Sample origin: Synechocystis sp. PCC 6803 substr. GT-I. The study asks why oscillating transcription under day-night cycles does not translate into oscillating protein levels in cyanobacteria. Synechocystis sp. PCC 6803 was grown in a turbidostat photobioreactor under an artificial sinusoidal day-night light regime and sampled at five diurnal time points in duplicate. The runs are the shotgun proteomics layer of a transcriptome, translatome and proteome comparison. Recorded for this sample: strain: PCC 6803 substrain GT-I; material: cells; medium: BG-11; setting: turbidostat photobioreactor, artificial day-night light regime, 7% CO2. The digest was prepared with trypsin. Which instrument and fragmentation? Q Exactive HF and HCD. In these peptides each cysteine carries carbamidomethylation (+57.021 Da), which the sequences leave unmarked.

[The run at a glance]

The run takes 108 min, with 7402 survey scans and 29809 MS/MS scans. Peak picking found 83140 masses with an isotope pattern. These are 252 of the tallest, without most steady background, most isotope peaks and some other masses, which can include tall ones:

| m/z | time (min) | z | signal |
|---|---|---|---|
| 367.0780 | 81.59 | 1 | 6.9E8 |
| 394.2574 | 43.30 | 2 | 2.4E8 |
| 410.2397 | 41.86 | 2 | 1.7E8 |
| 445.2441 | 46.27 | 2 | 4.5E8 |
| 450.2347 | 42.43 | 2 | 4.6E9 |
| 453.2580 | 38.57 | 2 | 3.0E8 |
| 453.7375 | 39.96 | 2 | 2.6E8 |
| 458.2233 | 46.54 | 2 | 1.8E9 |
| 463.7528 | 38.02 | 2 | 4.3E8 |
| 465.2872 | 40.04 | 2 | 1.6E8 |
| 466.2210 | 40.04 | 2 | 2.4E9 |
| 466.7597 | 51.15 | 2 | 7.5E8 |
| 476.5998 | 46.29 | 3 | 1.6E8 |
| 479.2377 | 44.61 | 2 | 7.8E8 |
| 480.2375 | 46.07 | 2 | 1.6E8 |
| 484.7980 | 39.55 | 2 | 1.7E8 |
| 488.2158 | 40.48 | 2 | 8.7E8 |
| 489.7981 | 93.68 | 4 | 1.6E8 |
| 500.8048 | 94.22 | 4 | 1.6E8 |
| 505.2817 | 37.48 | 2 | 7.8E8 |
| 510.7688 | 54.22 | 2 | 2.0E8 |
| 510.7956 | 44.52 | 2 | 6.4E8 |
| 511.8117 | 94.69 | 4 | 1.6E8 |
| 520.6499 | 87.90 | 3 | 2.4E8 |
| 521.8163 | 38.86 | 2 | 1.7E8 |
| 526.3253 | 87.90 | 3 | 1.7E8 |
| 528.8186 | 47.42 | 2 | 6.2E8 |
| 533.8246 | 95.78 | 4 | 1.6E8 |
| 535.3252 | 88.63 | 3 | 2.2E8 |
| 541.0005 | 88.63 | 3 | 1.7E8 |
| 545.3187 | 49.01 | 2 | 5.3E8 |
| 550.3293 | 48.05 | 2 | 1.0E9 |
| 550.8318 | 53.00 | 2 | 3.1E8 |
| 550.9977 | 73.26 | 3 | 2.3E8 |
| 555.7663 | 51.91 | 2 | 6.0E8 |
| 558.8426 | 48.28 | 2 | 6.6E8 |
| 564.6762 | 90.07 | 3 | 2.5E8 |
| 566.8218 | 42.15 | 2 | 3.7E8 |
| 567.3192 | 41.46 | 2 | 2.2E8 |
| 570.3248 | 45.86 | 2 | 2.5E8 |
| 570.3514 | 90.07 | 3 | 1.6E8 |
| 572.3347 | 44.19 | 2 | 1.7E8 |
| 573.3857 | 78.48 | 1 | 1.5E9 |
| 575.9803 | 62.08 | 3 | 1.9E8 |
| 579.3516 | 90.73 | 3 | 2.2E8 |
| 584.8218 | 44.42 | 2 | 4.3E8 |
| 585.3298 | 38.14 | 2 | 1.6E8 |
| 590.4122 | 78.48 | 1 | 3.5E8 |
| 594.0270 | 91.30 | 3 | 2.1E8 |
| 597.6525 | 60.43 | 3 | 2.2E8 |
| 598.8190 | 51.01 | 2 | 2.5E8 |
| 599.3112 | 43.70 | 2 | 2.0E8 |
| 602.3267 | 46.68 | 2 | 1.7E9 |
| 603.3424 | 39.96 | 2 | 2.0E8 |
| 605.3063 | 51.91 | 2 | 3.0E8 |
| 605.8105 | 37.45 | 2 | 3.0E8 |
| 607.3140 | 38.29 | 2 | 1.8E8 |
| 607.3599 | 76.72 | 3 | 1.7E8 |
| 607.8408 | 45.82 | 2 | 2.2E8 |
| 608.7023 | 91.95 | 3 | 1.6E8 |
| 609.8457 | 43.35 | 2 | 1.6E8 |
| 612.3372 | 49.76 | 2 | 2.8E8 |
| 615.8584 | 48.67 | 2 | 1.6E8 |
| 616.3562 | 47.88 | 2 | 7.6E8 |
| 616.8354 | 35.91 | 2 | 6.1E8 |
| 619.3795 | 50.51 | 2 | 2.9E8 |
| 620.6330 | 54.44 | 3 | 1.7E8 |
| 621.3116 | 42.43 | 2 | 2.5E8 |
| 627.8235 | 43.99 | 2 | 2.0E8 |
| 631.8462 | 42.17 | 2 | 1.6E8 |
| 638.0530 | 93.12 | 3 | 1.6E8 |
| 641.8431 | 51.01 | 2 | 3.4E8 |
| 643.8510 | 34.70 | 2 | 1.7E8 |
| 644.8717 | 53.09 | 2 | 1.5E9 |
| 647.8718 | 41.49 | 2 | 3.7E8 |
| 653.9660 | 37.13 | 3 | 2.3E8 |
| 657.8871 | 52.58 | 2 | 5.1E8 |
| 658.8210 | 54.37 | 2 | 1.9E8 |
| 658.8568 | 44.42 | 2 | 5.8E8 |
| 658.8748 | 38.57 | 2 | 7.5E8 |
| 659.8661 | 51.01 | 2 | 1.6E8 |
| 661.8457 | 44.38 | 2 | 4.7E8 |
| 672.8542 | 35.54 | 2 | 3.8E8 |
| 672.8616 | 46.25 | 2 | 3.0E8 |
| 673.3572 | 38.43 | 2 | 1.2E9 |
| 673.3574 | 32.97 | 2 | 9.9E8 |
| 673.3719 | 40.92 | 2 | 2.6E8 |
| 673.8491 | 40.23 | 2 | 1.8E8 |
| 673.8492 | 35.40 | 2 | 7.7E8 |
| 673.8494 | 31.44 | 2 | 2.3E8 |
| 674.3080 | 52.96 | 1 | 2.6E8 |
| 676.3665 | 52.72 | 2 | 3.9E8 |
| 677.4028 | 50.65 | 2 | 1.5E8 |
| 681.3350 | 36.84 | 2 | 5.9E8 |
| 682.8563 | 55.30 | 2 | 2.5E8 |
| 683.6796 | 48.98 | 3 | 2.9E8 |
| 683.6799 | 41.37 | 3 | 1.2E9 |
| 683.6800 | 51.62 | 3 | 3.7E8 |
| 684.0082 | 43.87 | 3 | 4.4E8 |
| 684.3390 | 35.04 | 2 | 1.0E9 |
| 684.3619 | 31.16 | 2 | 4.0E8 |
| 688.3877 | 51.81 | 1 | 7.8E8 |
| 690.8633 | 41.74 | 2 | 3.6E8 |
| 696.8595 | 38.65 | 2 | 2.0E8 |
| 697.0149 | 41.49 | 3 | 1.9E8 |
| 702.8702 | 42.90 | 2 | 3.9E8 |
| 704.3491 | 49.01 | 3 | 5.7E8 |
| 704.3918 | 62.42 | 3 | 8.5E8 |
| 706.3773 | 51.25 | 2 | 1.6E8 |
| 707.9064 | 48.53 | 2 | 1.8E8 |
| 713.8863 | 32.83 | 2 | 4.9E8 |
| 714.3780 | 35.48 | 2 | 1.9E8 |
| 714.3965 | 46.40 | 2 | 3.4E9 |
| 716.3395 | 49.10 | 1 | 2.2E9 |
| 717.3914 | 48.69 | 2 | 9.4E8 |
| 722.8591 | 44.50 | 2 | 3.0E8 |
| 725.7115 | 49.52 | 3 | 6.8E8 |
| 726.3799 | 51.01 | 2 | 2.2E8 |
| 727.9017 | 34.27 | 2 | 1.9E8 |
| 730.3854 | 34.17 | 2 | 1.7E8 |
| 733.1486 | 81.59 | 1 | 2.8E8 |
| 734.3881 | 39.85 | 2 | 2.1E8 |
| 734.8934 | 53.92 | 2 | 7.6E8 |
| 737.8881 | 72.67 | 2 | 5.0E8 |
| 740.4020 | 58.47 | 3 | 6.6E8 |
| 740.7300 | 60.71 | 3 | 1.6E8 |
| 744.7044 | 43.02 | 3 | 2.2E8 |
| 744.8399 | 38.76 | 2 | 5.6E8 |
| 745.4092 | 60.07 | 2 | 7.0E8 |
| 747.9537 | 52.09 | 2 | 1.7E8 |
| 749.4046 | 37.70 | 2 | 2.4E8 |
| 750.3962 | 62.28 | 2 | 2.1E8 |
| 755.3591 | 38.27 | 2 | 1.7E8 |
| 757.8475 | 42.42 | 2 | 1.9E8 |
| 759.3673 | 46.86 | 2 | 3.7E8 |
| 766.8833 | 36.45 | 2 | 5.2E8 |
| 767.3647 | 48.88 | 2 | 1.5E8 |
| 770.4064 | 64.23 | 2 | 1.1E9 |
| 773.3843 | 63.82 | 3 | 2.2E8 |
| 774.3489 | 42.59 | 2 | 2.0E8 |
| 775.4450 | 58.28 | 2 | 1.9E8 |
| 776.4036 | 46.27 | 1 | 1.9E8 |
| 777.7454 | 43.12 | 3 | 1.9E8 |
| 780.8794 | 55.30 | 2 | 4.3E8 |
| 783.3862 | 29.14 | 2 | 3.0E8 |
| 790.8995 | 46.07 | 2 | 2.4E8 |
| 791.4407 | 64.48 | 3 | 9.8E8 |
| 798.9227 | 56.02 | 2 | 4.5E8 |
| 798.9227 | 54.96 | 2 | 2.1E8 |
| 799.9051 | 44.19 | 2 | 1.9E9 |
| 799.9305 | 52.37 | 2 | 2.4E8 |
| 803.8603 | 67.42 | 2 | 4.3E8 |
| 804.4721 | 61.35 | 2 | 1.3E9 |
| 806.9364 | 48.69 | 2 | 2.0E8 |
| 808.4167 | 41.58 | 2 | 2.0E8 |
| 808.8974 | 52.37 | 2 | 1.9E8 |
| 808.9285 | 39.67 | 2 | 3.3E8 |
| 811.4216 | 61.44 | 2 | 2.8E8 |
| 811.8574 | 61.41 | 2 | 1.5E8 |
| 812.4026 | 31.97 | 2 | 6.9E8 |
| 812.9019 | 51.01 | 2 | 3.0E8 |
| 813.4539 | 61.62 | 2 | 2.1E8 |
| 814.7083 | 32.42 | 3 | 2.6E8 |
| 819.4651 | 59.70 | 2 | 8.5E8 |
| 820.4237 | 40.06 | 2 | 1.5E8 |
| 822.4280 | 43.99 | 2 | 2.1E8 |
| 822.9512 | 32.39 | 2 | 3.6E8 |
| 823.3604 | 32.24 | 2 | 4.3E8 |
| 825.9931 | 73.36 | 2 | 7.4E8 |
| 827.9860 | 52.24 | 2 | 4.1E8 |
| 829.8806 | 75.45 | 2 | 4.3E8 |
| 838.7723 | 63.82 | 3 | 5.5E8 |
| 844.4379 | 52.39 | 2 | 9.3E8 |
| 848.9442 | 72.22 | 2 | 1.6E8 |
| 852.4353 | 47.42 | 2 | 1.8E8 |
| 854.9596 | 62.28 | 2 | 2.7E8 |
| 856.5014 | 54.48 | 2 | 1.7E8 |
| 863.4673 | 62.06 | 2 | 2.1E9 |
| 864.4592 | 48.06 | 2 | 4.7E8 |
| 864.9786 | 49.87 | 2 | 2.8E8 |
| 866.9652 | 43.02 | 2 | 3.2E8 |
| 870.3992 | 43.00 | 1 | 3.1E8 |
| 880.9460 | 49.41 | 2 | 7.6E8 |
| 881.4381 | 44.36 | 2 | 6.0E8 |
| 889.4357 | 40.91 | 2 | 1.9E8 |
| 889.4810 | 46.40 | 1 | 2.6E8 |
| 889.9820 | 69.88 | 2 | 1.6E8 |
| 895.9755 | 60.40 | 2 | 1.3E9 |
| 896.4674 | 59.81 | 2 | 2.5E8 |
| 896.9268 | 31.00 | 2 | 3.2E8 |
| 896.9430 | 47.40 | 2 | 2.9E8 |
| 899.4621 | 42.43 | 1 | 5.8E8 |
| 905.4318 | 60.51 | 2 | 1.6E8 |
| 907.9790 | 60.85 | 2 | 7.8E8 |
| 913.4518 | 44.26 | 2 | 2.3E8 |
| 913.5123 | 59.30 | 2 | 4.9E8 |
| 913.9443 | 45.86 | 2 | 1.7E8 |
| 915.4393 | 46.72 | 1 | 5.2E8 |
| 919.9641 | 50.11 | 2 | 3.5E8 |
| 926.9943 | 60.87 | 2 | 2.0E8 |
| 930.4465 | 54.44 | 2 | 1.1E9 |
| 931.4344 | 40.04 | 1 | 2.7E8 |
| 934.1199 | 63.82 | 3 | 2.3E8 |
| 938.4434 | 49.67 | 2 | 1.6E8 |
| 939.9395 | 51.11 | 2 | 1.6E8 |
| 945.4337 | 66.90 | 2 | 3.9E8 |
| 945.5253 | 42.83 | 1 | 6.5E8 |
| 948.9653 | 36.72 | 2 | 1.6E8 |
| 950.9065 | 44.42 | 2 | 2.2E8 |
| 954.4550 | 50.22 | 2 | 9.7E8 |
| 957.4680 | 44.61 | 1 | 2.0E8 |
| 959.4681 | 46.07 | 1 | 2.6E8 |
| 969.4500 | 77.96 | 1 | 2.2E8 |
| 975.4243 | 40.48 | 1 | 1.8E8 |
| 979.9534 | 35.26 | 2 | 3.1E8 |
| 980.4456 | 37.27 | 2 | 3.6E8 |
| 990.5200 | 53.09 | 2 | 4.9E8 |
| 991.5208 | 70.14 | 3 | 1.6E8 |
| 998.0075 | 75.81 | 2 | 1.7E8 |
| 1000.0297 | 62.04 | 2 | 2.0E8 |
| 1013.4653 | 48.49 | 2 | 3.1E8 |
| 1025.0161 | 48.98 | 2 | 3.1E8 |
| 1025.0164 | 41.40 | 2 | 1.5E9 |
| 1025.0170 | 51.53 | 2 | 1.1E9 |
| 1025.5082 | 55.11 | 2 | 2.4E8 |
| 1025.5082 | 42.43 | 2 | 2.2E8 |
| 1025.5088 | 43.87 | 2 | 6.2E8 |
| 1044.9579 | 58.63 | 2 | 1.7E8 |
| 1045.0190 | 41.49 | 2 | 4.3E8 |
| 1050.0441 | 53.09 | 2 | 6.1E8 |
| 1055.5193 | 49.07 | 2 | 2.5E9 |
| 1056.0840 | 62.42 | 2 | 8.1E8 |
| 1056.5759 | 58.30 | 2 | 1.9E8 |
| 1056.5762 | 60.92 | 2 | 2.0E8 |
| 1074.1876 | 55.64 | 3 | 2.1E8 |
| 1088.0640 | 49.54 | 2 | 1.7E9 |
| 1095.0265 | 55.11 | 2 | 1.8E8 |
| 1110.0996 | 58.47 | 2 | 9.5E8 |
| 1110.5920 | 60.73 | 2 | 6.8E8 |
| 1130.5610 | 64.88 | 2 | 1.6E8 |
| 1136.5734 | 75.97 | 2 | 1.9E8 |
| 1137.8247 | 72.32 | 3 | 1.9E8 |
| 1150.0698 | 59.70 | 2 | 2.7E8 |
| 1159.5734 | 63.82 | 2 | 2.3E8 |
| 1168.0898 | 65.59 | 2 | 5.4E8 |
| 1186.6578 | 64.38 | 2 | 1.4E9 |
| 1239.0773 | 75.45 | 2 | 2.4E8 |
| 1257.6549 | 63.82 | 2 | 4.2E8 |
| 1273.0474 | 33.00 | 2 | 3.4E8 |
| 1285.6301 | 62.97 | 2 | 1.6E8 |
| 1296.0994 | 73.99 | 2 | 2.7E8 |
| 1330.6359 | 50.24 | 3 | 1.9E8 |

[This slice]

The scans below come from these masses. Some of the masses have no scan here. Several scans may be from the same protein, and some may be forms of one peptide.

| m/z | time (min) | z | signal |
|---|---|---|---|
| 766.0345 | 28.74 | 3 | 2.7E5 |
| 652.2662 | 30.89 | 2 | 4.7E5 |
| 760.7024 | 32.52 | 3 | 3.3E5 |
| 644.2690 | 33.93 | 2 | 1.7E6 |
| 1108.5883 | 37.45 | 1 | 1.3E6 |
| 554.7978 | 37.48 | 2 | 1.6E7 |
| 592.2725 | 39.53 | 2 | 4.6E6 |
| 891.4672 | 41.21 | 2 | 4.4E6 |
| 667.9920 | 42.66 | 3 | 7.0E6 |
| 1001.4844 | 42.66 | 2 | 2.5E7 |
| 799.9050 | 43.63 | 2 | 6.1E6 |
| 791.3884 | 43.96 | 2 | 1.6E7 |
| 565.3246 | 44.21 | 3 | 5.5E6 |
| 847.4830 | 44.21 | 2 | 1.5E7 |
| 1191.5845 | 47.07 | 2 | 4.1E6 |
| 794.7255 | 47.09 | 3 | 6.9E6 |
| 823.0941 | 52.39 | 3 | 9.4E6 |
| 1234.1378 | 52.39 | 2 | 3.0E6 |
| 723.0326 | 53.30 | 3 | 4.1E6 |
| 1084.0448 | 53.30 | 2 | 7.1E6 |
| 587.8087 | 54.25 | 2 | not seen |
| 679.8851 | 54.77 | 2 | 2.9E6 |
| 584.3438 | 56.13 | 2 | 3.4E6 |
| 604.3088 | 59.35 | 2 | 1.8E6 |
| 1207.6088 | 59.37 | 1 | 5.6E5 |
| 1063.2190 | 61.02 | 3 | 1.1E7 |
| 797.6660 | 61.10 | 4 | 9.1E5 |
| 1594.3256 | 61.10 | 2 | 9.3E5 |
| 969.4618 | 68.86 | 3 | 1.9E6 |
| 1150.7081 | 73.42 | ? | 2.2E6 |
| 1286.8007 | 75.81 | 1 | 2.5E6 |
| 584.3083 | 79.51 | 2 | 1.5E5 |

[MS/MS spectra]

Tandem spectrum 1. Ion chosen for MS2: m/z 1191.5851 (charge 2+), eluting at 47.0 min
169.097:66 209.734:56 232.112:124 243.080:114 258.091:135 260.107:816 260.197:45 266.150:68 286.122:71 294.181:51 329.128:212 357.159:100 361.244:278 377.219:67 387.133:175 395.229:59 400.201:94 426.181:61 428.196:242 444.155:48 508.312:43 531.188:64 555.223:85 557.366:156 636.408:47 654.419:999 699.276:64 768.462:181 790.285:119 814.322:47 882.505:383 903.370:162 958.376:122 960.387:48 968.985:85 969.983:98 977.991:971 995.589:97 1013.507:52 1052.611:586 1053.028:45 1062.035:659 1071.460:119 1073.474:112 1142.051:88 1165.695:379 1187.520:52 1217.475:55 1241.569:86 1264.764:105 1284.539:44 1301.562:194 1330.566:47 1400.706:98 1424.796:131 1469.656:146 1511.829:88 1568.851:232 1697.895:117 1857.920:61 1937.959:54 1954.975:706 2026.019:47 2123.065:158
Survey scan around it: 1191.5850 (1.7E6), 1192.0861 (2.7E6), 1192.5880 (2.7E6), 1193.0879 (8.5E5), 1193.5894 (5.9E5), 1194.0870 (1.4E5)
Assignment: VCPAPCEGSCVLGINNPPVTIK [firm]
Annotation:
  169.10 internal PA
  232.11 a2
  258.09 internal CP
  260.11 b2
  260.20 y2
  266.15 internal PAP
  294.18 internal PPV
  329.13 internal CPA
  357.16 b3
  361.24 y3
  387.13 internal PCE
  395.23 internal PPVT
  400.20 a4
  426.18 internal CPAP
  428.20 b4
  444.16 internal PCEG
  508.31 internal PPVTI
  531.19 internal PCEGS
  555.22 internal PAPCE
  557.37 y5
  636.41 y6-H2O
  654.42 y6
  768.46 y7
  814.32 b7
  882.51 y8
  958.38 b9
  968.99 y18-H2O^2
  977.99 y18^2
  995.59 y9
  1013.51 y19^2
  1052.61 y10
  1053.03 y20-H2O^2
  1062.04 y20^2
  1142.05 y21^2
  1165.70 y11
  1217.48 b11
  1264.76 y12
  1330.57 b12
  1424.80 y13
  1511.83 y14
  1568.85 y15
  1697.90 y16
  1857.92 y17
  1937.96 y18-NH3
  1954.98 y18
  2026.02 y19
  2123.07 y20

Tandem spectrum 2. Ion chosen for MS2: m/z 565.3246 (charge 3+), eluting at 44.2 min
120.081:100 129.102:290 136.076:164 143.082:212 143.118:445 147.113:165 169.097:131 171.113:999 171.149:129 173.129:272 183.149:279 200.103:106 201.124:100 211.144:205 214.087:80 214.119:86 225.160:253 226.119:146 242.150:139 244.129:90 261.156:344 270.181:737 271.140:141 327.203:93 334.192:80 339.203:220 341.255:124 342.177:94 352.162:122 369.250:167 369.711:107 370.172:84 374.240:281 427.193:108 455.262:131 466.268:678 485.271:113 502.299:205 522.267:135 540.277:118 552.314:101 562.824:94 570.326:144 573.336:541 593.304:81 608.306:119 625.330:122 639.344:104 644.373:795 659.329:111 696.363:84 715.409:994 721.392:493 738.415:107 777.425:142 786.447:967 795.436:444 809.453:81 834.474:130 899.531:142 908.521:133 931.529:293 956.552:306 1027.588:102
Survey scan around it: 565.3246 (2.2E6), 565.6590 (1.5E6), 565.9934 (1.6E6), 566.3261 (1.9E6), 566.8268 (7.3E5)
Assignment: VAVVGSGPAGLAAAAQLNK [firm]
Annotation:
  129.10 y1-H2O
  143.08 internal AA
  143.12 a2
  147.11 y1
  169.10 internal PA
  171.11 b2
  200.10 internal AQ
  214.12 internal AAA
  226.12 internal GPA
  242.15 internal QL
  244.13 y2-NH3
  261.16 y2
  270.18 b3
  271.14 internal AAQ
  327.20 internal AVVG
  339.20 internal PAGL
  341.26 a4
  342.18 internal AAAQ
  369.25 b4
  374.24 y3
  485.27 y4-NH3
  502.30 y4
  552.31 b7-H2O
  562.82 y12^2
  570.33 b7
  573.34 y5
  644.37 y6
  715.41 y7
  738.42 b9
  777.43 b10-H2O
  786.45 y8
  795.44 b10
  899.53 y9
  908.52 b11
  956.55 y10
  1027.59 y11

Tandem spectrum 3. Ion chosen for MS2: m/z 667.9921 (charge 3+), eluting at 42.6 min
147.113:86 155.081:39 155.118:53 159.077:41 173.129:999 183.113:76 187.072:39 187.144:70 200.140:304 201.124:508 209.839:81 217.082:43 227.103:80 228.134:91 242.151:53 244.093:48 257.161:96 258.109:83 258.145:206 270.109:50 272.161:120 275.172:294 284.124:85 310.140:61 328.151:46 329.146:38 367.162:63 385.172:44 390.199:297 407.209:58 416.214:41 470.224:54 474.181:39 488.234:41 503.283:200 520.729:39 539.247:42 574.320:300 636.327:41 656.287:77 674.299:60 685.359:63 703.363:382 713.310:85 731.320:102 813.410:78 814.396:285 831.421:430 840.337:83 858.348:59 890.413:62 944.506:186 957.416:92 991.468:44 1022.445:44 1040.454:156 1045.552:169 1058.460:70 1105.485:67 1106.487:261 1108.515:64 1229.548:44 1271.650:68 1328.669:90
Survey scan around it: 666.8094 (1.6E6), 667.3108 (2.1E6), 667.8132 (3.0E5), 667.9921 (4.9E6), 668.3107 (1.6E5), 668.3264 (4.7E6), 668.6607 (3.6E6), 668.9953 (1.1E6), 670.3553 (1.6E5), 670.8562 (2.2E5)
Assignment: TVASEGEGPETLQEALDQK [firm]
Annotation:
  147.11 y1
  155.08 internal GP
  159.08 internal AS
  173.13 a2
  183.11 b2-H2O
  187.07 internal EG
  201.12 b2
  217.08 internal SE
  227.10 internal PE
  242.15 internal LQ
  244.09 internal DQ
  257.16 y2-H2O
  258.11 internal QE
  258.15 y2-NH3
  272.16 b3
  275.17 y2
  284.12 internal EGP
  310.14 internal PET-H2O
  328.15 internal PET
  329.15 internal QEA
  385.17 internal GPET
  390.20 y3
  407.21 y7-H2O^2
  416.21 y7^2
  470.22 b5-H2O
  488.23 b5
  503.28 y4
  574.32 y5
  636.33 y11^2
  656.29 b7-H2O
  674.30 b7
  703.36 y6
  713.31 b8-H2O
  731.32 b8
  813.41 y7-H2O
  814.40 y7-NH3
  831.42 y7
  944.51 y8
  957.42 b10
  1040.45 b11-H2O
  1045.55 y9
  1058.46 b11
  1271.65 y11
  1328.67 y12

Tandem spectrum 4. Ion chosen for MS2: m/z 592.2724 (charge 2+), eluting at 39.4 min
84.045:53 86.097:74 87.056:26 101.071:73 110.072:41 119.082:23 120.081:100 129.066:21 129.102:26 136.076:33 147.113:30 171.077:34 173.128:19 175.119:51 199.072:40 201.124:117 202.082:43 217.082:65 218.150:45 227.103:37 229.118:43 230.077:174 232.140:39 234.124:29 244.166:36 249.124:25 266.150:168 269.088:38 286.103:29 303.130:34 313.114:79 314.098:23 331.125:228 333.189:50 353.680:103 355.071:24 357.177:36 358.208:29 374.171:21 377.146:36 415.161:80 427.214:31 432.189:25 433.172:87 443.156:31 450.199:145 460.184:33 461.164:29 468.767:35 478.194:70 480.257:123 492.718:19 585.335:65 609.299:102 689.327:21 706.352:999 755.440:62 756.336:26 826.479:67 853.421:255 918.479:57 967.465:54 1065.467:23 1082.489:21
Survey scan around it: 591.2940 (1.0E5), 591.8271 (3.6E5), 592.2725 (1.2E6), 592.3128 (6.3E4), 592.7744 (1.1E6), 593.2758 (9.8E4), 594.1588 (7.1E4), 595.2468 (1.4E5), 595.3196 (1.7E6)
Assignment: TN(deam)NFPEFTGR [firm]
Annotation:
  84.05 imm E-H2O
  87.06 imm N
  120.08 imm F
  175.12 y1
  199.07 b2-H2O
  202.08 internal N(deam)N-CO
  217.08 b2
  227.10 internal PE
  230.08 internal N(deam)N
  232.14 y2
  249.12 internal FT
  303.13 a3
  313.11 b3-H2O
  314.10 b3-NH3
  331.13 b3
  333.19 y3
  353.68 y6^2
  374.17 internal FPE
  377.15 internal N(deam)NF
  427.21 y7^2
  450.20 a4
  460.18 b4-H2O
  461.16 b4-NH3
  478.19 b4
  480.26 y4
  609.30 y5
  689.33 y6-NH3
  706.35 y6
  853.42 y7
  967.47 y8
  1065.47 y9-NH3
  1082.49 y9

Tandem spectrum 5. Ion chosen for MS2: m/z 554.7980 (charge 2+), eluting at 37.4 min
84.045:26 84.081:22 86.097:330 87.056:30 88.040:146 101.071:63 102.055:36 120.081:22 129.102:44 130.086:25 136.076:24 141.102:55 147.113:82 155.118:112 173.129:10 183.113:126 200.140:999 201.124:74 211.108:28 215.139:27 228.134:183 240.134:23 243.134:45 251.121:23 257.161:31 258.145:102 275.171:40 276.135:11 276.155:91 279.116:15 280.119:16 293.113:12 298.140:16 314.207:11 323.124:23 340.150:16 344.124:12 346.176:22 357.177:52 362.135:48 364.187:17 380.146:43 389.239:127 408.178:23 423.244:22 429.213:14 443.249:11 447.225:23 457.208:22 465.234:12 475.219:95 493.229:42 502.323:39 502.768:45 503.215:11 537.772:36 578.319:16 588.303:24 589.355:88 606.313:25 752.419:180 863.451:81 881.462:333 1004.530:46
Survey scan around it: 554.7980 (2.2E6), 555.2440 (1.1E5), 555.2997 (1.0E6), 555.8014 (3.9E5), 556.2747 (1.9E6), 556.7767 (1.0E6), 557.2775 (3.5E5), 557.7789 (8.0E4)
Assignment: NIEYSIIEK [firm]
Annotation:
  84.05 imm E-H2O
  84.08 imm K-NH3
  86.10 imm L/I
  87.06 a1
  102.06 imm E
  129.10 y1-H2O
  130.09 y1-NH3
  136.08 imm Y
  147.11 y1
  173.13 internal SI-CO
  183.11 internal SI-H2O
  200.14 a2
  201.12 internal SI
  211.11 b2-NH3
  215.14 internal IE-CO
  228.13 b2
  243.13 internal IE
  258.15 y2-H2O
  276.16 y2
  293.11 internal EY
  314.21 internal SII
  340.15 b3-NH3
  346.18 internal YSI-H2O
  357.18 b3
  362.14 internal EYS-H2O
  364.19 internal YSI
  380.15 internal EYS
  389.24 y3
  443.25 internal SIIE
  493.23 internal IEYS
  502.32 y4
  503.22 b4-NH3
  589.36 y5
  752.42 y6
  863.45 y7-H2O
  881.46 y7

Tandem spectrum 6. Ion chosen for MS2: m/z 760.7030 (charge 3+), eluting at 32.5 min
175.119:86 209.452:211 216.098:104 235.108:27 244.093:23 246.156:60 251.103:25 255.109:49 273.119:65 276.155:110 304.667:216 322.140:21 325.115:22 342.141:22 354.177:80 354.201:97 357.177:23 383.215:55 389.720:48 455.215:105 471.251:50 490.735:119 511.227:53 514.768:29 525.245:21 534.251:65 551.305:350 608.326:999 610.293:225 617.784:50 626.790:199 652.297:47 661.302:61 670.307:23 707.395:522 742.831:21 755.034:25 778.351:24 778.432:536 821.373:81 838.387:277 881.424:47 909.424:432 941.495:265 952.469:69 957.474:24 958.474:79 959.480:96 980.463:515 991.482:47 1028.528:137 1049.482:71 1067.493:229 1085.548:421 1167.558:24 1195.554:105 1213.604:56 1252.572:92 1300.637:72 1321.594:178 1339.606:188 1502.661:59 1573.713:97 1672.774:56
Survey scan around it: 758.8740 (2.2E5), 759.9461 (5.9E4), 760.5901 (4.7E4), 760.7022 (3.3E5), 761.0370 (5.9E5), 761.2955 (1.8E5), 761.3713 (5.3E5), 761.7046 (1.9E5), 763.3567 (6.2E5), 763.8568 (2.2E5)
Assignment: (pyro)-QDGARVPMAASQGSYAVGPAHAR [firm]
Annotation:
  175.12 y1
  216.10 internal SQ
  235.11 internal YA
  244.09 internal DGA
  246.16 y2
  251.10 internal SY
  255.11 internal SQG-H2O
  273.12 internal SQG
  276.16 y5^2
  304.67 y6^2
  322.14 internal SYA
  354.18 b7^2
  354.20 y7^2
  383.22 y3
  389.72 y8^2
  455.22 b9^2
  471.25 y9^2
  490.74 b10^2
  511.23 b5
  514.77 y10^2
  525.25 b11-H2O^2
  534.25 b11^2
  551.31 y5
  608.33 y6
  610.29 b6
  617.78 b13-H2O^2
  626.79 b13^2
  661.30 b14-H2O^2
  670.31 b14^2
  707.40 y7
  742.83 b15-H2O^2
  755.03 precursor-NH3^3
  778.35 b16-H2O^2
  778.43 y8
  838.39 b8
  881.42 a9
  909.42 b9
  941.50 y9
  952.47 a10
  980.46 b10
  1028.53 y10
  1049.48 b11-H2O
  1067.49 b11
  1085.55 y11
  1167.56 a12
  1195.55 b12
  1213.60 y12
  1252.57 b13
  1300.64 y13
  1321.59 b14-H2O
  1339.61 b14
  1502.66 b15
  1573.71 b16
  1672.77 b17

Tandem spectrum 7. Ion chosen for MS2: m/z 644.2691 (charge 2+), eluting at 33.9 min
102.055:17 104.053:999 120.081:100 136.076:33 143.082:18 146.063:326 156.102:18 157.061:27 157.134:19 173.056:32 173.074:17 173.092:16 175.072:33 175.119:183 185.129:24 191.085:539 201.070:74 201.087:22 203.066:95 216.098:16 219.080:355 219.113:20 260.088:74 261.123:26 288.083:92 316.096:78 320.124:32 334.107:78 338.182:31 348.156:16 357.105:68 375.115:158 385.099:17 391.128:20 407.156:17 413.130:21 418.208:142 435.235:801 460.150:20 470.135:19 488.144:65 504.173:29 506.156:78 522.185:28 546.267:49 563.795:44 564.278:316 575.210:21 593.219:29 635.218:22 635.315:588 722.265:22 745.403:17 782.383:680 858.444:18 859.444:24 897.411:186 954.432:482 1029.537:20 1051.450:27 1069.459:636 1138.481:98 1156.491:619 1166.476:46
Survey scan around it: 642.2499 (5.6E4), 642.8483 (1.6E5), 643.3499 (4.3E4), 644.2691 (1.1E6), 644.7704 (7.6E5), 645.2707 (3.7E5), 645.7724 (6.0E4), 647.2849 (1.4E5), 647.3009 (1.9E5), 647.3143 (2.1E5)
Assignment: MSDGDFAEPYR [firm]
Annotation:
  102.06 imm E
  104.05 imm M
  120.08 imm F
  136.08 imm Y
  173.06 internal DG
  173.09 internal AE-CO
  175.07 internal SD-CO
  175.12 y1
  191.09 a2
  201.07 b2-H2O
  201.09 internal AE
  203.07 internal SD
  219.08 b2
  219.11 internal FA
  260.09 internal SDG
  261.12 internal PY
  288.08 internal DGD
  316.10 b3-H2O
  320.12 internal GDF
  334.11 b3
  338.18 y2
  348.16 internal FAE
  375.12 internal SDGD
  391.13 b4
  418.21 y3-NH3
  435.24 y3
  488.14 b5-H2O
  506.16 b5
  546.27 y4-H2O
  564.28 y4
  635.22 b6-H2O
  635.32 y5
  782.38 y6
  897.41 y7
  954.43 y8
  1051.45 y9-H2O
  1069.46 y9
  1138.48 y10-H2O
  1156.49 y10

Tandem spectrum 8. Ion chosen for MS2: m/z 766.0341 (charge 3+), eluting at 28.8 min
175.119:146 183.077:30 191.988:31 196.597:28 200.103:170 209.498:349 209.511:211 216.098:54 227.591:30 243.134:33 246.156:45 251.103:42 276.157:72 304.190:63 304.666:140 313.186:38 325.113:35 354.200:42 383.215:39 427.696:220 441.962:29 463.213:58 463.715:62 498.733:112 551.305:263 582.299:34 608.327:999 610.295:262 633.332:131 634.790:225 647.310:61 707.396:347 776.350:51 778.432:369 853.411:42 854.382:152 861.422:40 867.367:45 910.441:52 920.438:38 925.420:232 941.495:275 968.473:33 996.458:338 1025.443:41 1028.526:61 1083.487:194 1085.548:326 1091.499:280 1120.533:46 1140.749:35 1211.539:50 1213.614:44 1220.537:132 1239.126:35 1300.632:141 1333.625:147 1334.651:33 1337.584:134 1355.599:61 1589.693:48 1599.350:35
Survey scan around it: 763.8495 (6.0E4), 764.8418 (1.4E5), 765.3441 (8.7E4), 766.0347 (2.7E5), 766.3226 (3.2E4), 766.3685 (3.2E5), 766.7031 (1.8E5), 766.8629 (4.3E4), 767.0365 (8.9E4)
Compared with scan 6, this peptide measures about 15.99 Da heavier. Shared peaks include that scan's y7, y7^2, y8, y9, y10, y11, y12 and y13. Shifted by that mass, divided by the ion's charge: that scan's b8 to 854.38, b9 to 925.42, b9^2 to 463.21, b10 to 996.46, b10^2 to 498.73.
Assignment: (pyro)-QDGARVPM(ox)AASQGSYAVGPAHAR [firm]
Annotation:
  175.12 y1
  216.10 internal SQ
  246.16 y2
  251.10 internal SY
  276.16 y5^2
  304.67 y6^2
  354.20 y7^2
  383.22 y3
  427.70 b8^2
  463.21 b9^2
  463.72 b9^2 13C
  498.73 b10^2
  551.31 y5
  582.30 a6
  608.33 y6
  610.30 b6
  634.79 b13^2
  707.40 y7
  778.43 y8
  854.38 b8
  861.42 b9-CH4SO
  925.42 b9
  941.50 y9
  996.46 b10
  1028.53 y10
  1083.49 b11
  1085.55 y11
  1211.54 b12
  1213.61 y12
  1300.63 y13
  1337.58 b14-H2O
  1355.60 b14
  1589.69 b16

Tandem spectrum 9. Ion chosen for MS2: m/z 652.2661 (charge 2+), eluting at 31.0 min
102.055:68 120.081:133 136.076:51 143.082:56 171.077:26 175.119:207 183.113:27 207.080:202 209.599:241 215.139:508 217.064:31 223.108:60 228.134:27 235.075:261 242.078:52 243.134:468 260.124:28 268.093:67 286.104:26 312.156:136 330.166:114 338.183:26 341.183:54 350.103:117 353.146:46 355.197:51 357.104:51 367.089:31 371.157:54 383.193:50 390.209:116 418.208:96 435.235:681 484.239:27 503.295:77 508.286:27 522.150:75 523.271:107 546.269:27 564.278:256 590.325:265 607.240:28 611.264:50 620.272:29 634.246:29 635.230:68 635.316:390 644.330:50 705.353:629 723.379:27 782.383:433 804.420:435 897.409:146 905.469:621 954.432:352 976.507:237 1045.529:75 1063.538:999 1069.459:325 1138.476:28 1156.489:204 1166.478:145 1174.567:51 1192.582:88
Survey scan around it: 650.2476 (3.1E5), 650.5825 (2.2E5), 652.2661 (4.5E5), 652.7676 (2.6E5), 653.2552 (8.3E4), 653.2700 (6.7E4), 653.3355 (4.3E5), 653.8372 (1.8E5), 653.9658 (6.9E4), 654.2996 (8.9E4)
Relative to scan 7, this peptide measures about 15.99 Da heavier. Recurring here: scan 7's y3, y4, y5, y6, y7, y8, y9 and y10. Moved by the same mass: scan 7's b2 to 235.08, b3 to 350.10, b5 to 522.15.
Assignment: M(ox)SDGDFAEPYR [firm]
Annotation:
  102.06 imm E
  120.08 imm F
  136.08 imm Y
  171.08 b2-CH4SO
  175.12 y1
  207.08 a2
  217.06 b2-H2O
  235.08 b2
  286.10 b3-CH4SO
  338.18 y2
  350.10 b3
  418.21 y3-NH3
  435.24 y3
  522.15 b5
  546.27 y4-H2O
  564.28 y4
  620.27 precursor-CH4SO^2
  635.32 y5
  782.38 y6
  897.41 y7
  954.43 y8
  1069.46 y9
  1138.48 y10-H2O
  1156.49 y10

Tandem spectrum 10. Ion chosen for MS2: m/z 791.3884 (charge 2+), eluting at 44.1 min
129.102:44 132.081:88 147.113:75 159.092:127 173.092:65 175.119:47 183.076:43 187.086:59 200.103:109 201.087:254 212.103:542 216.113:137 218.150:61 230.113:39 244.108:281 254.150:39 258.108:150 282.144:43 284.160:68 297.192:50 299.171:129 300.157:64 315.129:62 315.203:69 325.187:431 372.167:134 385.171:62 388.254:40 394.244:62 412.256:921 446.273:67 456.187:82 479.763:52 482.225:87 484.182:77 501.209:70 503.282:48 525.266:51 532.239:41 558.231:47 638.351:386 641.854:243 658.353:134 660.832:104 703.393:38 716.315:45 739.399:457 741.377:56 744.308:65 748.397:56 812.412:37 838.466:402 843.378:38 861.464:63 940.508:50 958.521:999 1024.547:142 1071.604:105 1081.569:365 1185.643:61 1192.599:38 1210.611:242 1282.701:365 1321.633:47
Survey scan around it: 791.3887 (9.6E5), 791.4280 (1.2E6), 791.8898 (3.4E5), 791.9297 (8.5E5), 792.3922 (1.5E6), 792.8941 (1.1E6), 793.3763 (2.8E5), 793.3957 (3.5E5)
Assignment: GWQEGWVTPEPPAK [firm]
Annotation:
  129.10 y1-H2O
  147.11 y1
  159.09 imm W
  216.11 a2
  218.15 y2
  230.11 internal QE-CO
  244.11 b2
  258.11 internal QE
  297.19 y3-H2O
  315.13 internal QEG
  315.20 y3
  372.17 b3
  394.24 y4-H2O
  412.26 y4
  484.18 b4-NH3
  501.21 b4
  558.23 b5
  638.35 y6
  660.83 y12-H2O^2
  716.32 a6
  739.40 y7
  744.31 b6
  838.47 y8
  843.38 b7
  1024.55 y9
  1081.57 y10
  1192.60 y11-H2O
  1210.61 y11
  1321.63 y12-NH3

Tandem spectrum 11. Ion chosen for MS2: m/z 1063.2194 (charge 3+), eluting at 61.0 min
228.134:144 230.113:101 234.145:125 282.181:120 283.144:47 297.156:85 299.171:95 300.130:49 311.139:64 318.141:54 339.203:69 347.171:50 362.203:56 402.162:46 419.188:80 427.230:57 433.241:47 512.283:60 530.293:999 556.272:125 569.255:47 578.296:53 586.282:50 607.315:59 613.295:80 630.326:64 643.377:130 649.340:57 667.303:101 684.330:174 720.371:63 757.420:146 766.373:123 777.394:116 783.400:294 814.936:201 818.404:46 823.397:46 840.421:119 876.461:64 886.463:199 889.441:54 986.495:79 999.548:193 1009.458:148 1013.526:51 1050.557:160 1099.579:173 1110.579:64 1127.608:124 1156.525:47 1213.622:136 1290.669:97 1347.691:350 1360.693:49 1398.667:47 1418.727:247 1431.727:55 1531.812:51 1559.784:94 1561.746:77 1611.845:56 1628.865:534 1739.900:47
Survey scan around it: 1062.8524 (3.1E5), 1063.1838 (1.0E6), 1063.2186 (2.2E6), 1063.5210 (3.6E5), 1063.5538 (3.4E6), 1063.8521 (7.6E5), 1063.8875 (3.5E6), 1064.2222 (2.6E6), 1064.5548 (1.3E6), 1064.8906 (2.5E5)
Assignment: NIAQEGAVGPIYFAQPIAGYQLENLPAQSK [firm]
Annotation:
  228.13 b2
  234.15 y2
  282.18 internal PIA
  283.14 internal YF-CO
  297.16 internal AQP
  299.17 b3
  311.14 internal YF
  339.20 internal QPI
  347.17 internal FAQ
  362.20 y3
  427.23 b4
  433.24 y4
  512.28 y5-H2O
  530.29 y5
  556.27 b5
  613.30 b6
  630.33 internal PIAGYQ
  643.38 y6
  667.30 b7-NH3
  684.33 b7
  720.37 internal PIYFAQ
  757.42 y7
  766.37 b8-NH3
  783.40 b8
  814.94 y15^2
  823.40 b9-NH3
  840.42 b9
  886.46 y8
  999.55 y9
  1050.56 b11
  1110.58 y10-NH3
  1127.61 y10
  1213.62 b12
  1290.67 y11
  1347.69 y12
  1360.69 b13
  1418.73 y13
  1431.73 b14
  1531.81 y14
  1559.78 b15
  1611.85 y15-NH3
  1628.87 y15
  1739.90 y16-NH3

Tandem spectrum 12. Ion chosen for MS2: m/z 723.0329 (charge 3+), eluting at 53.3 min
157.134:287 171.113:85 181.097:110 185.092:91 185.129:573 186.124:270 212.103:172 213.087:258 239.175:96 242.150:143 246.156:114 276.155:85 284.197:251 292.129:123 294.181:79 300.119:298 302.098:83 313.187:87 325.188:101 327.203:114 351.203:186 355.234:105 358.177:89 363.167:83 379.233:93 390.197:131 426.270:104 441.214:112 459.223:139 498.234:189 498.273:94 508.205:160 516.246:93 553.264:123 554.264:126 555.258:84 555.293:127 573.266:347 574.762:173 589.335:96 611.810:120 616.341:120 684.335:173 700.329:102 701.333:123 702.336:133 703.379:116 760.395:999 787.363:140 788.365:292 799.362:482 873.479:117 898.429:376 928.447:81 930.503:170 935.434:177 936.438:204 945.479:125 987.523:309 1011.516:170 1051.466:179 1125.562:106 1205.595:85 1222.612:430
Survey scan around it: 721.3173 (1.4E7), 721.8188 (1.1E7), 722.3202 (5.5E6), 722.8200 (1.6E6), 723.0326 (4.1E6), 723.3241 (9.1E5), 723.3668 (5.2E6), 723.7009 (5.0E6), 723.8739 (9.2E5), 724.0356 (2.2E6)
Assignment: LAVAAYQNNPNLVDEGFGKF [firm]
Annotation:
  157.13 a2
  185.13 b2
  242.15 internal AVA
  284.20 b3
  294.18 y2
  302.10 internal DEG
  313.19 internal AVAA
  325.19 internal PNL
  327.20 internal NLV
  351.20 y3
  355.23 b4
  363.17 internal AYQ
  426.27 b5
  498.27 y4
  555.29 y5
  589.34 b6
  611.81 y11^2
  684.34 y6
  799.36 y7
  898.43 y8
  928.45 b9-NH3
  945.48 b9
  1011.52 y9
  1125.56 y10
  1205.60 y11-NH3
  1222.61 y11

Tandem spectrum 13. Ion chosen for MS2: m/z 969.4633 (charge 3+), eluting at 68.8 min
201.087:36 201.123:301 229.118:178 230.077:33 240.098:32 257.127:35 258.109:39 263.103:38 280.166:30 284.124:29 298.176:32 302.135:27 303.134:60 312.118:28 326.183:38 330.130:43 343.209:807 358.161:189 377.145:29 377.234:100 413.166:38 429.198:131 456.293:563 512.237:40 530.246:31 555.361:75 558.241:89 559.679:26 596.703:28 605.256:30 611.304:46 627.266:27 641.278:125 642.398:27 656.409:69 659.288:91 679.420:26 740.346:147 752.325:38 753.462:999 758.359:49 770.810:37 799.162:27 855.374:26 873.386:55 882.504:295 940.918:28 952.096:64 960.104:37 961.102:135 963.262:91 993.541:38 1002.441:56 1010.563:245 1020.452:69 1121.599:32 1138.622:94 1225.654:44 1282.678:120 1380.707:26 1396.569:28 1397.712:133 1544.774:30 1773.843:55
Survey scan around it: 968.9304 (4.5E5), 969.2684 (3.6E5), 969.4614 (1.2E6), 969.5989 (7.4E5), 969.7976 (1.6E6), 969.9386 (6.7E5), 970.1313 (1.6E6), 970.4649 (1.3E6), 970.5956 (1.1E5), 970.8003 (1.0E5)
Assignment: DIEAETVDFIDNFDGSQQEPTVLPAR [firm]
Annotation:
  201.09 internal EA
  201.12 a2
  229.12 b2
  230.08 internal DN
  240.10 internal QE-H2O
  257.13 internal QQ
  258.11 internal QE
  263.10 internal DF
  280.17 internal PTV-H2O
  284.12 internal AET-H2O
  298.18 internal PTV
  302.14 internal AET
  312.12 internal EAE-H2O
  326.18 y3-NH3
  330.13 internal EAE
  343.21 y3
  358.16 b3
  377.15 internal DNF
  377.23 y7^2
  429.20 b4
  456.29 y4
  530.25 a5
  555.36 y5
  558.24 b5
  641.28 b6-H2O
  656.41 y6
  659.29 b6
  740.35 b7-H2O
  753.46 y7
  758.36 b7
  855.37 b8-H2O
  873.39 b8
  882.50 y8
  993.54 y9-NH3
  1002.44 b9-H2O
  1010.56 y9
  1020.45 b9
  1121.60 y10-NH3
  1138.62 y10
  1225.65 y11
  1282.68 y12
  1397.71 y13
  1544.77 y14
  1773.84 y16

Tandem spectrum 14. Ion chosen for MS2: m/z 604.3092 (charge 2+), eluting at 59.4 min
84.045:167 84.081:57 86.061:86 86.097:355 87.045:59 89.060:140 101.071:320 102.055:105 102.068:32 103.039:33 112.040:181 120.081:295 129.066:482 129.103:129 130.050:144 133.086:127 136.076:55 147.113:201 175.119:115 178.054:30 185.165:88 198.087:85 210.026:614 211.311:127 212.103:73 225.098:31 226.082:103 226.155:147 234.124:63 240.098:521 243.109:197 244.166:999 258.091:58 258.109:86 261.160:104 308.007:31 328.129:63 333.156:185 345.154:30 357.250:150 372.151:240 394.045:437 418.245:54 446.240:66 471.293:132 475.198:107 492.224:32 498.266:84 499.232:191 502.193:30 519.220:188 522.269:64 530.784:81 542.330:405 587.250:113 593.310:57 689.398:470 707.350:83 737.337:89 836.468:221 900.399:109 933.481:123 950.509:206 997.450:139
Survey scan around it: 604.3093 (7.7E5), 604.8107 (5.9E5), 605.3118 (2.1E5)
Assignment: (ac)-SQNFFANLPK [firm]
Annotation:
  84.05 imm Q-NH3
  84.08 imm K-NH3
  86.10 imm L/I
  101.07 imm Q
  102.06 a1
  120.08 imm F
  129.10 y1-H2O
  130.05 b1
  147.11 y1
  226.16 y2-H2O
  240.10 b2-H2O
  243.11 internal QN
  244.17 y2
  258.11 b2
  333.16 internal FAN
  357.25 y3
  372.15 b3
  446.24 internal FANL
  471.29 y4
  502.19 b4-NH3
  519.22 b4
  542.33 y5
  689.40 y6
  836.47 y7
  933.48 y8-NH3
  950.51 y8

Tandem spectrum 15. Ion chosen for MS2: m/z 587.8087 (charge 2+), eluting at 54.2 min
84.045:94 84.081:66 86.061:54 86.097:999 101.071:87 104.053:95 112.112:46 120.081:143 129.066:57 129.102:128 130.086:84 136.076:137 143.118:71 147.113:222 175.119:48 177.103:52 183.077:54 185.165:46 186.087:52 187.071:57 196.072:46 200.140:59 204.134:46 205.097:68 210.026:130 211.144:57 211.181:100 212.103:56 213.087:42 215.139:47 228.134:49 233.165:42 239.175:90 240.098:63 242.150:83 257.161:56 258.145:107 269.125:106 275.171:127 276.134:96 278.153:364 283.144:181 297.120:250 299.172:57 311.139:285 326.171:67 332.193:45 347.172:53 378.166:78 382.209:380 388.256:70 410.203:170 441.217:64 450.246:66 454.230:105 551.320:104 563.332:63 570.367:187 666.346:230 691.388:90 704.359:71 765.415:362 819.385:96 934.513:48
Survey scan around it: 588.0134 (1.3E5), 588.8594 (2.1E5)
Assignment: (pyro)-QAGGIVDYLQK [firm]
Annotation:
  84.05 a1
  84.08 imm K-NH3
  86.10 imm L/I
  101.07 imm Q
  129.07 internal AG
  129.10 y1-H2O
  130.09 y1-NH3
  136.08 imm Y
  147.11 y1
  183.08 b2
  186.09 internal AGG
  212.10 a3
  228.13 internal GGI
  240.10 b3
  242.15 internal LQ
  257.16 y2-H2O
  258.15 y2-NH3
  269.13 a4
  275.17 y2
  297.12 b4
  299.17 internal AGGI
  378.17 internal VDY
  382.21 a5
  388.26 y3
  410.20 b5
  551.32 y4
  666.35 y5
  765.42 y6

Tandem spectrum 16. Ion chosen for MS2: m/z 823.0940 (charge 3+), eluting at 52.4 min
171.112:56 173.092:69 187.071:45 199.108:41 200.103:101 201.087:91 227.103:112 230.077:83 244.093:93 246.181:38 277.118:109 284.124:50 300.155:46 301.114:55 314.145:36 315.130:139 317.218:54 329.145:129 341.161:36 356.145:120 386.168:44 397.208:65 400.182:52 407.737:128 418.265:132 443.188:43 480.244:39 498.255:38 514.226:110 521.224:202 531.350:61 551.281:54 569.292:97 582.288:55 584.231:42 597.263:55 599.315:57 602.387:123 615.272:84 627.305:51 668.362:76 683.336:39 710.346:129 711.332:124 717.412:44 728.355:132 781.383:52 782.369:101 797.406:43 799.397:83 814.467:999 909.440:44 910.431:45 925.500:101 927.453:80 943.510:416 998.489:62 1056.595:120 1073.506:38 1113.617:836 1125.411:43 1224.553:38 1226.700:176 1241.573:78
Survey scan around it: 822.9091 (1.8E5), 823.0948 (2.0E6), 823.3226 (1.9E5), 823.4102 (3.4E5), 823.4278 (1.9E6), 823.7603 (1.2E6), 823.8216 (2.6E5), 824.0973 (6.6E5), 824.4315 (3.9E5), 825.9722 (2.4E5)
Assignment: AEQANTLAQADQLGLEPDALTAVK [firm]
Annotation:
  171.11 internal LG
  173.09 a2
  187.07 internal AD
  199.11 internal EP-CO
  200.10 internal QA
  201.09 b2
  227.10 internal EP
  244.09 internal DQ
  246.18 y2
  284.12 internal PDA
  300.16 internal GLE
  314.15 internal QAN
  315.13 internal QAD
  317.22 y3
  329.15 b3
  386.17 internal AQAD
  397.21 internal GLEP
  400.18 b4
  407.74 y8^2
  418.27 y4
  443.19 internal EQAN
  498.26 internal PDALT
  514.23 b5
  531.35 y5
  569.29 internal PDALTA
  597.26 b6-H2O
  602.39 y6
  615.27 b6
  710.35 b7-H2O
  711.33 b7-NH3
  717.41 y7
  728.36 b7
  781.38 b8-H2O
  782.37 b8-NH3
  799.40 b8
  814.47 y8
  909.44 b9-H2O
  910.43 b9-NH3
  925.50 y9-H2O
  927.45 b9
  943.51 y9
  998.49 b10
  1056.60 y10
  1113.62 y11
  1224.55 b12-NH3
  1226.70 y12
  1241.57 b12

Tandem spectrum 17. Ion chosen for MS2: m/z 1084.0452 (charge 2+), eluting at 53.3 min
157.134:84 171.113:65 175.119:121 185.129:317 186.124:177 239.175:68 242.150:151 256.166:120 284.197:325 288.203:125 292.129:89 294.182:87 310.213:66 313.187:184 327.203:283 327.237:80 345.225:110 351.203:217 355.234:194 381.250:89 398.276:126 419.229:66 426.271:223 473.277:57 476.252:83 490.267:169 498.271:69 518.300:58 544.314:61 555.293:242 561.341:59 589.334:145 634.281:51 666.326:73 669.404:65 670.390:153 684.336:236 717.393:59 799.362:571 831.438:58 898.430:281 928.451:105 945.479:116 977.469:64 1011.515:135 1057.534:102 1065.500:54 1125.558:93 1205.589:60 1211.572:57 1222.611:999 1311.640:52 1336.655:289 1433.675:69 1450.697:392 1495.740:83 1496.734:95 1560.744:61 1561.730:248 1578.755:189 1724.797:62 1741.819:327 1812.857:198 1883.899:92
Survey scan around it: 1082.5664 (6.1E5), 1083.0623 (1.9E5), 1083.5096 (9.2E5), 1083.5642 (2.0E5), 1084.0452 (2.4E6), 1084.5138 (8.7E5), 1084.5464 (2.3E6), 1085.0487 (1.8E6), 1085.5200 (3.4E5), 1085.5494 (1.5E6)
The same neutral mass as scan 12, in a different charge state and at about the same time. Recurring here: that scan's y4, y5, y6, y7, y8, y9, y10 and y11.
Assignment: LAVAAYQNNPNLVDEGFGKF [firm]
Annotation:
  157.13 a2
  171.11 internal AV
  185.13 b2
  186.12 internal GK
  242.15 internal AVA
  284.20 b3
  292.13 internal YQ
  294.18 y2
  313.19 internal AVAA
  327.20 internal NLV
  327.24 a4
  351.20 y3
  355.23 b4
  398.28 a5
  426.27 b5
  498.27 y4
  555.29 y5
  561.34 a6
  589.33 b6
  666.33 y6-H2O
  684.34 y6
  717.39 b7
  799.36 y7
  831.44 b8
  898.43 y8
  928.45 b9-NH3
  945.48 b9
  1011.52 y9
  1125.56 y10
  1205.59 y11-NH3
  1222.61 y11
  1336.66 y12
  1433.68 y13-NH3
  1450.70 y13
  1560.74 y14-H2O
  1561.73 y14-NH3
  1578.76 y14
  1724.80 y15-NH3
  1741.82 y15
  1812.86 y16
  1883.90 y17

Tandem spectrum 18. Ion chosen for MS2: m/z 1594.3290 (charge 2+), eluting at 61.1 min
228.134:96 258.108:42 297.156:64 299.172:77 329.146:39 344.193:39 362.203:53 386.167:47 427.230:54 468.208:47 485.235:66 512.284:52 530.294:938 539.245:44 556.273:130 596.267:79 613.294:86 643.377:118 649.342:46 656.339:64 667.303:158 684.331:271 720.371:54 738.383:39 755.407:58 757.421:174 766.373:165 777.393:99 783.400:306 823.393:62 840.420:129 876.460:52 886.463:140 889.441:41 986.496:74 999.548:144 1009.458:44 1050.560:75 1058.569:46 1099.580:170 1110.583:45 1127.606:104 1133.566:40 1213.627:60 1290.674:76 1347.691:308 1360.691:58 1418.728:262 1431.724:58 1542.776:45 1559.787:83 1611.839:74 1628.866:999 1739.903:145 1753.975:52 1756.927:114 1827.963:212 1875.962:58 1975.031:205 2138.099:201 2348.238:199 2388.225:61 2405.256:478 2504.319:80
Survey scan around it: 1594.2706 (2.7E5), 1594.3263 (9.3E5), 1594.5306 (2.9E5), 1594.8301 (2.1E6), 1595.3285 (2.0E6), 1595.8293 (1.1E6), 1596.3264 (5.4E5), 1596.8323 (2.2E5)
The same neutral mass as scan 11, in a different charge state and at about the same time. Shared peaks include scan 11's y7, y8, y9, y10, y11, y12, y13 and y15.
Assignment: NIAQEGAVGPIYFAQPIAGYQLENLPAQSK [firm]
Annotation:
  228.13 b2
  258.11 internal QE
  297.16 internal AQP
  299.17 b3
  329.15 internal AQE
  344.19 y3-H2O
  362.20 y3
  386.17 internal AQEG
  427.23 b4
  485.24 internal QLEN
  512.28 y5-H2O
  530.29 y5
  539.25 b5-NH3
  556.27 b5
  596.27 b6-NH3
  613.29 b6
  643.38 y6
  656.34 a7
  667.30 b7-NH3
  684.33 b7
  720.37 internal PIYFAQ
  755.41 a8
  757.42 y7
  766.37 b8-NH3
  783.40 b8
  823.39 b9-NH3
  840.42 b9
  886.46 y8
  999.55 y9
  1050.56 b11
  1110.58 y10-NH3
  1127.61 y10
  1213.63 b12
  1290.67 y11
  1347.69 y12
  1360.69 b13
  1418.73 y13
  1431.72 b14
  1559.79 b15
  1611.84 y15-NH3
  1628.87 y15
  1739.90 y16-NH3
  1756.93 y16
  1827.96 y17
  1975.03 y18
  2138.10 y19
  2348.24 y21
  2388.23 y22-NH3
  2405.26 y22
  2504.32 y23

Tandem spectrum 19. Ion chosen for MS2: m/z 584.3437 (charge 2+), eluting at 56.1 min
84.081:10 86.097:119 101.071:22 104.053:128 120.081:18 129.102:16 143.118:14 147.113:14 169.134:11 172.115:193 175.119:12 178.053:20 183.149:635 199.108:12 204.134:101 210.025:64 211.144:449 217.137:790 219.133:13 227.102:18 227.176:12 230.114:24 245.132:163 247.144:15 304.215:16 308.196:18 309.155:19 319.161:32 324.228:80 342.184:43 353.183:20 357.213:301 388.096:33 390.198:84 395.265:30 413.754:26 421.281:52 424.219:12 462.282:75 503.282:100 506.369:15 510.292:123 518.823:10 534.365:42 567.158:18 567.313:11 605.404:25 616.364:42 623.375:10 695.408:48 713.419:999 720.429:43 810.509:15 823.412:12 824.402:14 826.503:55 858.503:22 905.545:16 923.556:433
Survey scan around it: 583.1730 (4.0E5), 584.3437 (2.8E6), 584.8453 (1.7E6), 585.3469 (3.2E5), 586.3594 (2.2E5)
Assignment: MLPLPLIAN(deam)GK [firm]
Annotation:
  84.08 imm K-NH3
  86.10 imm L/I
  104.05 imm M
  129.10 y1-H2O
  147.11 y1
  183.15 internal LP-CO
  204.13 y2
  211.14 internal LP
  217.14 a2
  227.18 internal LI
  245.13 b2
  308.20 internal PLP
  319.16 y3
  324.23 internal LPL
  342.18 b3
  357.21 y7^2
  390.20 y4
  395.27 internal PLIA
  413.75 y8^2
  421.28 internal LPLP
  462.28 y9^2
  503.28 y5
  510.29 internal PLIAN(deam)
  518.82 y10^2
  534.37 internal PLPLI
  567.31 internal PLIAN(deam)G
  605.40 internal PLPLIA
  616.36 y6
  713.42 y7
  826.50 y8
  923.56 y9

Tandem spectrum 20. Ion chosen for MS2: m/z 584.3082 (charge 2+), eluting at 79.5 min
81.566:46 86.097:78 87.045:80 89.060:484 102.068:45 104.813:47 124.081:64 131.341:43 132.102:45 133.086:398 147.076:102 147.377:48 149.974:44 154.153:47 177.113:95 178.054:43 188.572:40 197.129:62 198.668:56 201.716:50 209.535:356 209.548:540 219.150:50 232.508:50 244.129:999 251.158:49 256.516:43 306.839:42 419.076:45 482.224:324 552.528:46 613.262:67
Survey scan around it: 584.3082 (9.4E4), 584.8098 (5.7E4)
Assignment: (pyro)-QLEQMIVVPQ [good]
Annotation:
  86.10 imm L/I
  147.08 y1
  197.13 a2
  244.13 y2
  482.22 b4
  613.26 b5

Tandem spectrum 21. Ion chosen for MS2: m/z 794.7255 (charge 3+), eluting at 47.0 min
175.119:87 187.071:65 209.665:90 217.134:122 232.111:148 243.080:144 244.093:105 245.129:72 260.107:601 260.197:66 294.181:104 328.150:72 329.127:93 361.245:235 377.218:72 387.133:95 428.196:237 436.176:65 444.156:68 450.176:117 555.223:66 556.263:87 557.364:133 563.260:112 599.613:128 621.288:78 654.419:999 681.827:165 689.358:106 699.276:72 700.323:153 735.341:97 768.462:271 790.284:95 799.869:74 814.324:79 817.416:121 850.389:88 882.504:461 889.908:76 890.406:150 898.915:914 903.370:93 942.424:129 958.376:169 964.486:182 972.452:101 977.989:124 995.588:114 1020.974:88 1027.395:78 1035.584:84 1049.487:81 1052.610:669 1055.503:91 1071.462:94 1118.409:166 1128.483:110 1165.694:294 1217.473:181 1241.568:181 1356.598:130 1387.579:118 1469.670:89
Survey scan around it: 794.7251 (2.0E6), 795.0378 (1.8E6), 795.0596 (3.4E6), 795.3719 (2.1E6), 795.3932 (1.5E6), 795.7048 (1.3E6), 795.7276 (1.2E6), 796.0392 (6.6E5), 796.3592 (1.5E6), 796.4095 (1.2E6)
Same neutral mass as scan 1, in a different charge state and at about the same time. Shared peaks include scan 1's y5, y6, y7, y8, y9, y10, y11 and y18^2.
Assignment: VCPAPCEGSCVLGINNPPVTIK [firm]
Annotation:
  187.07 internal EG
  232.11 a2
  260.11 b2
  260.20 y2
  294.18 internal PPV
  329.13 internal CPA
  361.25 y3
  387.13 internal PCE
  428.20 b4
  444.16 internal PCEG
  555.22 internal PAPCE
  557.36 y5
  654.42 y6
  768.46 y7
  814.32 b7
  882.50 y8
  958.38 b9
  977.99 y18^2
  995.59 y9
  1035.58 y10-NH3
  1052.61 y10
  1118.41 b10
  1165.69 y11
  1217.47 b11
  1387.58 b13

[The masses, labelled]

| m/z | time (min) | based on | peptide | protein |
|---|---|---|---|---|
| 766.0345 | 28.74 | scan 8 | (pyro)-QDGARVPM(ox)AASQGSYAVGPAHAR | Slr0708 protein (Q55972) |
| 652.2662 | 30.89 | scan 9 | M(ox)SDGDFAEPYR | Slr0773 protein (Q55608) |
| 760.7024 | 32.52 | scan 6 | (pyro)-QDGARVPMAASQGSYAVGPAHAR | Slr0708 protein (Q55972) |
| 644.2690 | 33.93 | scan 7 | MSDGDFAEPYR | Slr0773 protein (Q55608) |
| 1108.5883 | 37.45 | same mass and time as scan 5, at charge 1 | NIEYSIIEK | gltD |
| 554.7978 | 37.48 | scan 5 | NIEYSIIEK | gltD |
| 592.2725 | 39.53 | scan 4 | TN(deam)NFPEFTGR | gltD |
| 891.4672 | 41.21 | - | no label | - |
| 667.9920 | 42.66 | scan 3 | TVASEGEGPETLQEALDQK | Slr0708 protein (Q55972) |
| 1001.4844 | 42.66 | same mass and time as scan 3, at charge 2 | TVASEGEGPETLQEALDQK | Slr0708 protein (Q55972) |
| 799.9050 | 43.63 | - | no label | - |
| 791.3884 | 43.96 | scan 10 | GWQEGWVTPEPPAK | gltD |
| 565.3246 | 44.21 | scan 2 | VAVVGSGPAGLAAAAQLNK | gltD |
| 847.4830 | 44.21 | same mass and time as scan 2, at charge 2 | VAVVGSGPAGLAAAAQLNK | gltD |
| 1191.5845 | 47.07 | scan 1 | VCPAPCEGSCVLGINNPPVTIK | gltD |
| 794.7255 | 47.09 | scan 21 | VCPAPCEGSCVLGINNPPVTIK | gltD |
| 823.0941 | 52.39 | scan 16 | AEQANTLAQADQLGLEPDALTAVK | Slr0708 protein (Q55972) |
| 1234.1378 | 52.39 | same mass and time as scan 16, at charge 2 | AEQANTLAQADQLGLEPDALTAVK | Slr0708 protein (Q55972) |
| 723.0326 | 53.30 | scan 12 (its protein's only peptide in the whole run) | LAVAAYQNNPNLVDEGFGKF | rnhA (rests on one peptide) |
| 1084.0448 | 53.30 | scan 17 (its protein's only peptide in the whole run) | LAVAAYQNNPNLVDEGFGKF | rnhA (rests on one peptide) |
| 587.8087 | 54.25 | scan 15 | (pyro)-QAGGIVDYLQK | Slr0602 protein (P74748) |
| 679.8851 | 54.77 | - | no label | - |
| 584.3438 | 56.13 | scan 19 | MLPLPLIAN(deam)GK | ndhN |
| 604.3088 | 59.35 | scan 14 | (ac)-SQNFFANLPK | Slr0708 protein (Q55972) |
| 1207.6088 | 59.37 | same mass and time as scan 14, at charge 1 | (ac)-SQNFFANLPK | Slr0708 protein (Q55972) |
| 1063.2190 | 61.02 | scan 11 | NIAQEGAVGPIYFAQPIAGYQLENLPAQSK | ndhN |
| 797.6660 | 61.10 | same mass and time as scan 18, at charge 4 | NIAQEGAVGPIYFAQPIAGYQLENLPAQSK | ndhN |
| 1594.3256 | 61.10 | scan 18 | NIAQEGAVGPIYFAQPIAGYQLENLPAQSK | ndhN |
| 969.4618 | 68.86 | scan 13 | DIEAETVDFIDNFDGSQQEPTVLPAR | gyrA |
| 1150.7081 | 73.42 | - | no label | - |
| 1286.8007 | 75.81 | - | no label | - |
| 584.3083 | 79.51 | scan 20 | (pyro)-QLEQMIVVPQ | Slr0602 protein (P74748) |

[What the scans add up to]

- Scans 1, 2, 4, 5, 10 and 21: 5 peptides of NADH-glutamate synthase small subunit (gltD, P72762). These scans cover residues 95-149 and 155-173 of its 494 residues.
- Scans 3, 6, 8, 14 and 16: 4 peptides of Slr0708 protein (slr0708, Q55972). These scans cover residues 2-11, 154-177, 333-355 and 384-402 of its 402 residues.
- Scans 11, 18 and 19: 2 peptides of NAD(P)H-quinone oxidoreductase subunit N (ndhN, P74069). These scans cover residues 1-11 and 78-107 of its 161 residues.
- Scans 15 and 20: 2 peptides of Slr0602 protein (slr0602, P74748). These scans cover residues 103-113 and 120-129 of its 129 residues.